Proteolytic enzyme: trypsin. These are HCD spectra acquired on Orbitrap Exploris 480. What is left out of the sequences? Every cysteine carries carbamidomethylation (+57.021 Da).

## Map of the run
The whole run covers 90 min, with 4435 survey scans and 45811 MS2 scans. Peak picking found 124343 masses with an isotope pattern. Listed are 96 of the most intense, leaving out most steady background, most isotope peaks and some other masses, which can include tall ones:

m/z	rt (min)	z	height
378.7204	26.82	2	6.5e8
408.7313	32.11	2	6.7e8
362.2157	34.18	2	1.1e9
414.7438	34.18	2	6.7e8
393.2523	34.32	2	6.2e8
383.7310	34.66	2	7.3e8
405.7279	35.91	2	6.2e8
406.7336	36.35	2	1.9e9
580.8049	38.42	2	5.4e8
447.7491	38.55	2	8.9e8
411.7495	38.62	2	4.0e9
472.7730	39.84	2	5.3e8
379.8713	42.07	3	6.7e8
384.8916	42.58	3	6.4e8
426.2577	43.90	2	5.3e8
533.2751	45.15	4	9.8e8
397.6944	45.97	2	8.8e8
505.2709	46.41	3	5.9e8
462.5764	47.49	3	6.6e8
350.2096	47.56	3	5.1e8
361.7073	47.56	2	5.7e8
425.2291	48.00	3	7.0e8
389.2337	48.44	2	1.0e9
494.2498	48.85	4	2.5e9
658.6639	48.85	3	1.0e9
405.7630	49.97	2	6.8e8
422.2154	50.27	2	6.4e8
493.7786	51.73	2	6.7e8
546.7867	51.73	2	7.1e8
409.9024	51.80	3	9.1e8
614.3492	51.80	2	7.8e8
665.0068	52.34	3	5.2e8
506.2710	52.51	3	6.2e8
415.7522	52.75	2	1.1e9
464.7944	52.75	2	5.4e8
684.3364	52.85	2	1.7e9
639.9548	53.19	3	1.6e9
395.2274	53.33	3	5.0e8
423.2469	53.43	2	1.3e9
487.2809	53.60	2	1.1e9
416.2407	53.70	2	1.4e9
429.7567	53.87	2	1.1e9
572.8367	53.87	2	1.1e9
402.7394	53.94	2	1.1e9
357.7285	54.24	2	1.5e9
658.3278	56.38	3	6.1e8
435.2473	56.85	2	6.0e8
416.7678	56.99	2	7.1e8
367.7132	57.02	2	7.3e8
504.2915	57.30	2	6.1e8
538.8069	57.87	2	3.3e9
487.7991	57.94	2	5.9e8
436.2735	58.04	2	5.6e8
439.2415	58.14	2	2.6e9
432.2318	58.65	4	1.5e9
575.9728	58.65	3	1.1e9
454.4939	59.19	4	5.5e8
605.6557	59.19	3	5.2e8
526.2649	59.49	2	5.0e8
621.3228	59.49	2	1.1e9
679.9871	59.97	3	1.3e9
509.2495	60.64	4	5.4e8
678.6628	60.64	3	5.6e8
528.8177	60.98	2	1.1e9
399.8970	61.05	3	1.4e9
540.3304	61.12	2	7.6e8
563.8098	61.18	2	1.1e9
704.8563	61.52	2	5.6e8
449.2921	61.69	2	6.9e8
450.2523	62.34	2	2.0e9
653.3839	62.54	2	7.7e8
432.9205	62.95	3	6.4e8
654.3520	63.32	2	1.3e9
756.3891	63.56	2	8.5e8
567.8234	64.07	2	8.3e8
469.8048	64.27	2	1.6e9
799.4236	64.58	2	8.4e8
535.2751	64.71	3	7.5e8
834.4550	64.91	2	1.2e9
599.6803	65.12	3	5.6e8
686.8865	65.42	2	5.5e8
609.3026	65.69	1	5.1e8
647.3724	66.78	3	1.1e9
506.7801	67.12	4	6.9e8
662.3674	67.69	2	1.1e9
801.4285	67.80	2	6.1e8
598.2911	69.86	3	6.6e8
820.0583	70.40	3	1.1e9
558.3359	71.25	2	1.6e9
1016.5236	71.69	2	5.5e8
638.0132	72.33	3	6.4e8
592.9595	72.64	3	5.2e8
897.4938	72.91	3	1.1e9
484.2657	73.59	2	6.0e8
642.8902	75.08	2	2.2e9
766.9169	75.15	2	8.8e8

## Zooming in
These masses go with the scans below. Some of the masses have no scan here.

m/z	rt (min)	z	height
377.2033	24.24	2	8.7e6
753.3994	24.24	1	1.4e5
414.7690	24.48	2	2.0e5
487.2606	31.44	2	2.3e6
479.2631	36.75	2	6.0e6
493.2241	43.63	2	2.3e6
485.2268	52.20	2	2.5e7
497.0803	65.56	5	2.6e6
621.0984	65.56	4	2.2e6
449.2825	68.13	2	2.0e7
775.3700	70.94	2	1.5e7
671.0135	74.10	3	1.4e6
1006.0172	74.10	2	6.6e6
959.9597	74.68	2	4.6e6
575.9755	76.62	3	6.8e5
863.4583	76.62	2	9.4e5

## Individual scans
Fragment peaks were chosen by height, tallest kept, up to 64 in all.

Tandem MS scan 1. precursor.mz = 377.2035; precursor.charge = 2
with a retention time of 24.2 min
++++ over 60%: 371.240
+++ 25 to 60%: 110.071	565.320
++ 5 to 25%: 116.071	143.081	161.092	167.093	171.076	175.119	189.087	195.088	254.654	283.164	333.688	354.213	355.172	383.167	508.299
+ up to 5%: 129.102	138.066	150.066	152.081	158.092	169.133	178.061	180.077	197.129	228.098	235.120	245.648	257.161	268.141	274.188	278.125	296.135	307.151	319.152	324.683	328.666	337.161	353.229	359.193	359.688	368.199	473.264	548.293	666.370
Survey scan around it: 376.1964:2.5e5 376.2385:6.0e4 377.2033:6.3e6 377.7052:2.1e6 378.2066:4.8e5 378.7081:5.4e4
Suggested sequence: STGHPVR [99%]
Peak labels: 371.240 [y3], 565.320 [y5], 110.071 [immonium H], 254.654 [y4++], 175.119 [y1], 161.092 [a2], 167.093 [GH-CO internal], 195.088 [GH internal], 355.172 [a4], 333.688 [y6++], 508.299 [y4], 283.164 [y5++], 354.213 [y3-NH3], 171.076 [b2-H2O], 189.087 [b2], 383.167 [b4], 228.098 [b3-H2O], 666.370 [y6], 296.135 [TGH internal], 368.199 [prec-H2O++], 353.229 [y3-H2O], 169.133 [PV-CO internal], 197.129 [PV internal], 548.293 [y5-NH3], 274.188 [y2], 324.683 [y6-H2O++], 257.161 [y2-NH3], 158.092 [y1-NH3], 235.120 [HP internal], 278.125 [TGH-H2O internal]

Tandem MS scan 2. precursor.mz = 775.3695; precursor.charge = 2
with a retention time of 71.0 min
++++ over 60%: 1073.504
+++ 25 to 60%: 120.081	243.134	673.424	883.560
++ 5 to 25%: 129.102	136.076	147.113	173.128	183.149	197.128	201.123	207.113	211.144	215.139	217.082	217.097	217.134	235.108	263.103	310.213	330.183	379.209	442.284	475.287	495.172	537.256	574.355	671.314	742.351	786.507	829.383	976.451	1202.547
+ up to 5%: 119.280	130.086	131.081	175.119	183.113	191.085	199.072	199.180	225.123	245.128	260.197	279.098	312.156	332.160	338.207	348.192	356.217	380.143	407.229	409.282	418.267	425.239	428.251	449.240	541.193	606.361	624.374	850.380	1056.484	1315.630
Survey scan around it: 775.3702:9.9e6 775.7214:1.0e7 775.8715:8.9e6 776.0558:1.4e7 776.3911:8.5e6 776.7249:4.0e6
Suggested sequence: FSLEPFSAYEGFR [99%]
Peak labels: 1073.504 [y9], 120.081 [immonium F], 330.183 [b3-H2O], 235.108 [b2], 829.383 [y7], 201.123 [SL internal], 976.451 [y8], 1202.547 [y10], 136.076 [immonium Y], 173.128 [SL-CO internal], 671.314 [y5], 217.134 [PF-CO internal], 207.113 [a2], 217.097 [b2-H2O], 379.209 [y3], 537.256 [y9++], 742.351 [y6], 245.128 [PF internal], 175.119 [y1], 1056.484 [y9-NH3], 348.192 [b3], 1315.630 [y11], 183.113 [SL-H2O internal], 332.160 [PFS internal]
Probable second peptide in the scan: ELLSEYDFDGDGTPIVVGSALK, charge 3, m/z 775.72; its peaks: 147.113 [y1], 243.134 [b2], 260.197 [y2], 356.217 [b3], 418.267 [y4], 475.287 [y5], 574.355 [y6], 673.424 [y7], 786.507 [y8], 850.380 [b7], 883.560 [y9]

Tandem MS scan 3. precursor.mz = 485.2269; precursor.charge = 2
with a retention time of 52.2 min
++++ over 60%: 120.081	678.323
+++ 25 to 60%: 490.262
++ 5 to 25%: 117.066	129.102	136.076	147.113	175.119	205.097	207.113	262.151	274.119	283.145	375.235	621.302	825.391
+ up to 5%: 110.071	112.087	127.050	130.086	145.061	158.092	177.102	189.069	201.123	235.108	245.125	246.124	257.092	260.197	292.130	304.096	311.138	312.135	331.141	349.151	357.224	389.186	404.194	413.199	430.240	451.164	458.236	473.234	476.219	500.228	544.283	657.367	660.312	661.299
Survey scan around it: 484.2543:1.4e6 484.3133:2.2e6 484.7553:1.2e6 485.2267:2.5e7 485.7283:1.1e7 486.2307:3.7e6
Suggested sequence: GSFGMDISR [99%]
Peak labels: 120.081 [immonium F], 678.323 [y6], 490.262 [y4], 621.302 [y5], 375.235 [y3], 825.391 [y7], 207.113 [SF-CO internal], 175.119 [y1], 262.151 [y2], 117.066 [a2], 205.097 [FG internal], 274.119 [b3-H2O], 145.061 [b2], 304.096 [GMD internal], 177.102 [FG-CO internal], 245.125 [y2-NH3], 201.123 [IS internal], 660.312 [y6-H2O], 158.092 [y1-NH3], 413.199 [y7++], 292.130 [b3], 349.151 [b4], 476.219 [prec-H2O++], 235.108 [SF internal], 112.087 [immonium R-NH3], 404.194 [y7-H2O++], 451.164 [FGMD internal], 473.234 [y4-NH3], 661.299 [y6-NH3], 127.050 [b2-H2O], 357.224 [y3-H2O], 331.141 [b4-H2O], 189.069 [GM internal]

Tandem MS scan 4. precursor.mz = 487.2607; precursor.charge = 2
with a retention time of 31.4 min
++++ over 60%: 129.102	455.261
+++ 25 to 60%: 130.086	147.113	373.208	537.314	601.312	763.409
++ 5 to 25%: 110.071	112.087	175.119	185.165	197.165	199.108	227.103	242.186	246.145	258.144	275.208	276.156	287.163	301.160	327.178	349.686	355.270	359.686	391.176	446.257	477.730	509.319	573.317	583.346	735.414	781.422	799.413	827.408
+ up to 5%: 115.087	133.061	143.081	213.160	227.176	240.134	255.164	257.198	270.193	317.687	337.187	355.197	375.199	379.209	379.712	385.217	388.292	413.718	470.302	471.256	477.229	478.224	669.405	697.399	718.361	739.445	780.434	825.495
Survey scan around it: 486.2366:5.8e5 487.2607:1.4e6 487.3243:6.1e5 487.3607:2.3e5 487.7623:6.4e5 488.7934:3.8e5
Suggested sequence: SM(ox)RPLPEK [98%]
Peak labels: 129.102 [y1-H2O], 455.261 [prec-CH4SO++], 147.113 [y1], 601.312 [b5], 537.314 [b5-CH4SO], 763.409 [b7-CH4SO], 130.086 [y1-NH3], 373.208 [y3], 827.408 [b7], 573.317 [a5], 327.178 [b3-CH4SO], 799.413 [a7], 349.686 [b6++], 276.156 [y2], 391.176 [b3], 301.160 [b5++], 258.144 [y2-H2O], 583.346 [y5], 112.087 [immonium R-NH3], 355.197 [y3-H2O], 739.445 [y6]

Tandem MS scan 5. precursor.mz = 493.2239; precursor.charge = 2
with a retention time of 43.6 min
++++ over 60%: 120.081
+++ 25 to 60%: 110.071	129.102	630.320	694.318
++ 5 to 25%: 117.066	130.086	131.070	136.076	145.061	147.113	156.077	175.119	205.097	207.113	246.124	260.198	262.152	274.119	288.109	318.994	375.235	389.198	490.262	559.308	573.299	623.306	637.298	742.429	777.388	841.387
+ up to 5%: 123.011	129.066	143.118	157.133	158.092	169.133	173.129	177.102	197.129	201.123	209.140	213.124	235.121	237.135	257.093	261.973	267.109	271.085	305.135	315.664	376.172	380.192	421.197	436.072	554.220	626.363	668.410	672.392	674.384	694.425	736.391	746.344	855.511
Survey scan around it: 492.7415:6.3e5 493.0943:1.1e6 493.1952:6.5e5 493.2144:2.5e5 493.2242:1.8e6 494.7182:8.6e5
Against scan 3, this peptide measures about 15.99 Da heavier. The peaks in common include that scan's b2, y1, y2, y3 and y4. Moved by the same mass, divided by the ion's charge: that scan's y5 to 637.298, y6 to 694.318, y7 to 841.387, y7++ to 421.197.
Suggested sequence: GSFGM(ox)DISR [99%]
Peak labels: 120.081 [immonium F], 630.320 [y6-CH4SO], 694.318 [y6], 490.262 [y4], 175.119 [y1], 375.235 [y3], 777.388 [y7-CH4SO], 637.298 [y5], 573.299 [y5-CH4SO], 262.152 [y2], 145.061 [b2], 274.119 [b3-H2O], 117.066 [a2], 841.387 [y7], 389.198 [y7-CH4SO++], 421.197 [y7++], 158.092 [y1-NH3]

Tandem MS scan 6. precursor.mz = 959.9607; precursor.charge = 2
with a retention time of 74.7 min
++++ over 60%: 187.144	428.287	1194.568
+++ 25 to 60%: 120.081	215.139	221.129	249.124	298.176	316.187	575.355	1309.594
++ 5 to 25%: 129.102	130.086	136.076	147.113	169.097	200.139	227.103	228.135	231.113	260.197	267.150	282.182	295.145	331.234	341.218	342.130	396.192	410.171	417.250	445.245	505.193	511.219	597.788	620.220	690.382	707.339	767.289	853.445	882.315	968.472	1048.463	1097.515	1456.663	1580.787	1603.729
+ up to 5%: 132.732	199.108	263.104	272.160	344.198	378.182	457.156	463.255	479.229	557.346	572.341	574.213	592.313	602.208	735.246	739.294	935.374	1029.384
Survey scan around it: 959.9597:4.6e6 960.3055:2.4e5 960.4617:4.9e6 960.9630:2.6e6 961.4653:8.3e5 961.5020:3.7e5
Suggested sequence: TLTFFDPEDYDFPALK [99%]
Peak labels: 1194.568 [y10], 428.287 [y4], 187.144 [a2], 215.139 [b2], 221.129 [TF-CO internal], 298.176 [b3-H2O], 575.355 [y5], 249.124 [TF internal], 120.081 [immonium F], 316.187 [b3], 1309.594 [y11], 1456.663 [y12], 620.220 [PEDYD internal], 445.245 [b4-H2O], 853.445 [y7], 597.788 [y10++], 511.219 [TFFD internal], 968.472 [y8], 342.130 [DPE internal], 767.289 [PEDYDF internal], 260.197 [y2], 690.382 [y6], 129.102 [y1-H2O], 227.103 [PE internal], 410.171 [FFD internal], 282.182 [PAL internal], 147.113 [y1], 267.150 [FF-CO internal], 1097.515 [y9], 169.097 [PA internal], 136.076 [immonium Y], 1603.729 [y13], 295.145 [FF internal], 231.113 [TF-H2O internal], 505.193 [PEDY internal], 396.192 [TFF internal], 707.339 [b6-H2O], 130.086 [y1-NH3], 1048.463 [b9-H2O], 331.234 [y3], 457.156 [DPED internal], 263.104 [FD internal], 378.182 [TFF-H2O internal], 463.255 [b4], 592.313 [b5-H2O], 199.108 [PE-CO internal]

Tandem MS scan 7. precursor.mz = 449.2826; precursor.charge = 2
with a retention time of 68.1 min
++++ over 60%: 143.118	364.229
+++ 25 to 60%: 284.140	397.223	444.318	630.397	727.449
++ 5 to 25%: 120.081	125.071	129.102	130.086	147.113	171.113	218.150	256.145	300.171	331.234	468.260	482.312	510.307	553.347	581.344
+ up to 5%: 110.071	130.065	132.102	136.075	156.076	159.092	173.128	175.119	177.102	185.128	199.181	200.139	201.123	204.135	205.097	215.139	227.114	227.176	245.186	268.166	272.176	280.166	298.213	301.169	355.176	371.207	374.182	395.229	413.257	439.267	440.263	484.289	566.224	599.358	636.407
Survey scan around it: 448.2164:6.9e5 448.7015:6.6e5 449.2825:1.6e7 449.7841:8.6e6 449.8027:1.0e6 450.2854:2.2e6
Suggested sequence: GLPWLLAK [99%]
Peak labels: 143.118 [a2], 364.229 [y6++], 630.397 [y5], 397.223 [LPW internal], 284.140 [PW internal], 727.449 [y6], 444.318 [y4], 256.145 [PW-CO internal], 129.102 [y1-H2O], 331.234 [y3], 218.150 [y2], 147.113 [y1], 171.113 [b2], 130.086 [y1-NH3], 510.307 [LPWL internal], 581.344 [PWLLA internal], 300.171 [WL internal], 413.257 [WLL internal], 159.092 [immonium W], 200.139 [y2-H2O], 272.176 [WL-CO internal], 227.176 [LL internal], 199.181 [LL-CO internal], 484.289 [WLLA internal], 201.123 [y2-NH3], 298.213 [LLA internal], 268.166 [b3], 185.128 [LA internal]

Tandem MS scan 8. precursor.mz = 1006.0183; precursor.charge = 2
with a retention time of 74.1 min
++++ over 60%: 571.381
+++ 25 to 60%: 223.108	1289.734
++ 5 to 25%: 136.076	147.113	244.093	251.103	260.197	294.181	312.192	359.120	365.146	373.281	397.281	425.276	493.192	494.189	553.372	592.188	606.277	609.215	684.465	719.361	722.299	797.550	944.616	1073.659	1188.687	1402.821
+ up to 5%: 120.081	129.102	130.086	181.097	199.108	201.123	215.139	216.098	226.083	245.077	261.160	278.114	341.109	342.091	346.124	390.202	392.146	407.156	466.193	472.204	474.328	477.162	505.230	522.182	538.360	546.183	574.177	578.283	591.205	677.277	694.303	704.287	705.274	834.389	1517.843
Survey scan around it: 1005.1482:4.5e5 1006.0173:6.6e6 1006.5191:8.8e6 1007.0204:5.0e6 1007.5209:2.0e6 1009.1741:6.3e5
Suggested sequence: SYNEDITDEFIIPTIIK [99%]
Peak labels: 571.381 [y5], 1289.734 [y11], 223.108 [a2], 684.465 [y6], 359.120 [NED internal], 244.093 [NE internal], 312.192 [IPT internal], 609.215 [b5], 425.276 [IIPT internal], 251.103 [b2], 1188.687 [y10], 260.197 [y2], 944.616 [y8], 294.181 [IPT-H2O internal], 797.550 [y7], 365.146 [b3], 136.076 [immonium Y], 493.192 [TDEF internal], 147.113 [y1], 592.188 [b5-NH3], 1073.659 [y9], 494.189 [b4], 722.299 [b6], 553.372 [y5-H2O], 1402.821 [y12], 373.281 [y3], 1517.843 [y13], 505.230 [DEFI internal], 591.205 [b5-H2O], 226.083 [NE-H2O internal], 199.108 [PT internal], 477.162 [b4-NH3], 129.102 [y1-H2O], 216.098 [NE-CO internal], 278.114 [YN internal], 522.182 [YNED internal], 472.204 [NEDI internal], 392.146 [DEF internal], 474.328 [y4], 704.287 [b6-H2O], 705.274 [b6-NH3], 181.097 [PT-H2O internal], 346.124 [TDE internal], 341.109 [NED-H2O internal], 390.202 [EFI internal], 120.081 [immonium F], 407.156 [YNE internal], 245.077 [ED internal], 261.160 [FI internal], 466.193 [a4], 215.139 [IT internal], 130.086 [y1-NH3], 694.303 [a6]

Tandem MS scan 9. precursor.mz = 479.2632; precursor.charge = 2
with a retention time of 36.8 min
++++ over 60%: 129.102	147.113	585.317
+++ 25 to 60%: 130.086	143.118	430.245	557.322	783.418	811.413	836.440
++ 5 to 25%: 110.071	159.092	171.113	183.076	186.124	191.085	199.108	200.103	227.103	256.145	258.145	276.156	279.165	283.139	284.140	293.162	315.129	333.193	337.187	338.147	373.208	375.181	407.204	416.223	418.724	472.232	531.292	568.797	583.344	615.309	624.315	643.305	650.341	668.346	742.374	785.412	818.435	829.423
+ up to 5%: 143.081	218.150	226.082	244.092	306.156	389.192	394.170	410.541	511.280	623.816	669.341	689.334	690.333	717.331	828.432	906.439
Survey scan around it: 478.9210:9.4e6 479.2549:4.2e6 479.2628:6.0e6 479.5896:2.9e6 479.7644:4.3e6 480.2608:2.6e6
Compared with scan 4, the neutral mass is about 16.00 Da lighter. Recurring here: that scan's y1, y2, y3 and y5. Shifted by that mass, divided by the ion's charge: scan 4's b3 to 375.181, b5 to 585.317, b5++ to 293.162, b7 to 811.413.
Suggested sequence: SMRPLPEK [99%]
Peak labels: 585.317 [b5], 129.102 [y1-H2O], 147.113 [y1], 130.086 [y1-NH3], 811.413 [b7], 783.418 [a7], 557.322 [a5], 373.208 [y3], 375.181 [b3], 191.085 [a2], 258.145 [y2-H2O], 472.232 [b4], 293.162 [b5++], 583.344 [y5], 276.156 [y2]
Probable second peptide in the scan: VAQDGKPAHTPWK, charge 3, m/z 478.92; its peaks: 171.113 [b2], 333.193 [y2], 430.245 [y3], 531.292 [y4], 668.346 [y5], 836.440 [y7]

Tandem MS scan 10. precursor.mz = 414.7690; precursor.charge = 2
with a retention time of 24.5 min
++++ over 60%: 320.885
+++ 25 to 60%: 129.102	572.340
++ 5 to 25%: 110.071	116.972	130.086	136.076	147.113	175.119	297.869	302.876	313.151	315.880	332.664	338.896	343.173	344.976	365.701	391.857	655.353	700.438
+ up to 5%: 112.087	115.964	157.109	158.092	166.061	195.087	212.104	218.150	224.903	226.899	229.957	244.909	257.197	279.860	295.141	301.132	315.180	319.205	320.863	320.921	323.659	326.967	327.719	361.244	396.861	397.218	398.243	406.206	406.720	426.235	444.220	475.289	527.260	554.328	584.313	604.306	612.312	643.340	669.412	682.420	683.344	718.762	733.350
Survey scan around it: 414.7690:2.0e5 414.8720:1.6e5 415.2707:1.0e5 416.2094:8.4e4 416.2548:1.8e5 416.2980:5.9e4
Suggested sequence: KKPNTLK [95%]
Peak labels: 572.340 [y5], 129.102 [y1-H2O], 147.113 [y1], 130.086 [y1-NH3], 700.438 [y6], 554.328 [y5-H2O], 361.244 [y3], 475.289 [y4], 682.420 [b6], 257.197 [b2]

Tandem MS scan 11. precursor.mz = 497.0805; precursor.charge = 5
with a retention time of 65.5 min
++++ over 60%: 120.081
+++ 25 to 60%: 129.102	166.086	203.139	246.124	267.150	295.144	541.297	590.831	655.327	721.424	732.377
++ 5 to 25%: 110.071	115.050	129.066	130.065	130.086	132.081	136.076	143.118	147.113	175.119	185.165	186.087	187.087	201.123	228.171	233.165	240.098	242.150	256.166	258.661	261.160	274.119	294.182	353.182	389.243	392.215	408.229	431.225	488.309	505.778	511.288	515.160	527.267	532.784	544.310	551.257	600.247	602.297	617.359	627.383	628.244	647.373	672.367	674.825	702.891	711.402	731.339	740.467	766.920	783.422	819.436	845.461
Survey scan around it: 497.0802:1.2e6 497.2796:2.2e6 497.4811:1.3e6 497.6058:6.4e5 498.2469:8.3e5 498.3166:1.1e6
Suggested sequence: SKQSIQFIQQLVANIKQTNHR [99%]
Peak labels: 120.081 [immonium F], 541.297 [y9++], 590.831 [y10++], 655.327 [y5], 783.422 [y6], 175.119 [y1], 647.373 [y11++], 819.436 [b7], 527.267 [y4], 766.920 [y13-NH3++], 505.778 [y8++], 110.071 [immonium H], 702.891 [y12-NH3++], 532.784 [y9-NH3++], 431.225 [b4], 672.367 [b6], 544.310 [b5], 711.402 [y12++], 392.215 [y6++]

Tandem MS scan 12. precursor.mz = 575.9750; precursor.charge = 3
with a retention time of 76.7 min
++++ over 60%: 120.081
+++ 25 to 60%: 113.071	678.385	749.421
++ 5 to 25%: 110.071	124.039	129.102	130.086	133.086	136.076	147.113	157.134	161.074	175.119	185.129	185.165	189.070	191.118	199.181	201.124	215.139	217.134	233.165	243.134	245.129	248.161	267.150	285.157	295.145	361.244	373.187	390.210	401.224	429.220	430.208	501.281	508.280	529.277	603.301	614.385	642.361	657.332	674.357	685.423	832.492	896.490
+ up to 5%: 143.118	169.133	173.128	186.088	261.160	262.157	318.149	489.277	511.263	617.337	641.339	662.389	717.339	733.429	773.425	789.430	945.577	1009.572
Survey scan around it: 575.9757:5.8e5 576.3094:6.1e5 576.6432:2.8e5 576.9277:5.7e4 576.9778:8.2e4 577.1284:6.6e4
Suggested sequence: GMPFQGVLFAGLM(ox)LTK [99%]
Peak labels: 120.081 [immonium F], 678.385 [y6], 749.421 [y7], 129.102 [y1-H2O], 161.074 [a2], 373.187 [PFQ internal], 430.208 [PFQG internal], 529.277 [PFQGV internal], 685.423 [y7-CH4SO], 614.385 [y6-CH4SO], 896.490 [y8], 642.361 [PFQGVL internal], 147.113 [y1], 832.492 [y8-CH4SO], 248.161 [y2], 508.280 [y4], 361.244 [y3], 285.157 [QGV internal], 189.070 [b2], 130.086 [y1-NH3], 318.149 [GLM(ox) internal], 717.339 [b7], 1009.572 [y9], 945.577 [y9-CH4SO]

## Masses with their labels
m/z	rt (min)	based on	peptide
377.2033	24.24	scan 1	STGHPVR
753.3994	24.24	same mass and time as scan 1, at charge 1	STGHPVR
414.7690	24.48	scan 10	KKPNTLK
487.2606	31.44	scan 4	SM(ox)RPLPEK
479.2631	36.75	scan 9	SMRPLPEK
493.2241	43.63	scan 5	GSFGM(ox)DISR
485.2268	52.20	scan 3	GSFGMDISR
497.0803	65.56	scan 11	SKQSIQFIQQLVANIKQTNHR
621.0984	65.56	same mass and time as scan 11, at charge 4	SKQSIQFIQQLVANIKQTNHR
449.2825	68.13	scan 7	GLPWLLAK
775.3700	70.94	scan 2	FSLEPFSAYEGFR
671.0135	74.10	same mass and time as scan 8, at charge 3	SYNEDITDEFIIPTIIK
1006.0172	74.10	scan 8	SYNEDITDEFIIPTIIK
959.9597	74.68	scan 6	TLTFFDPEDYDFPALK
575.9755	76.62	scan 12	GMPFQGVLFAGLM(ox)LTK
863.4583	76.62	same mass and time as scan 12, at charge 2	GMPFQGVLFAGLM(ox)LTK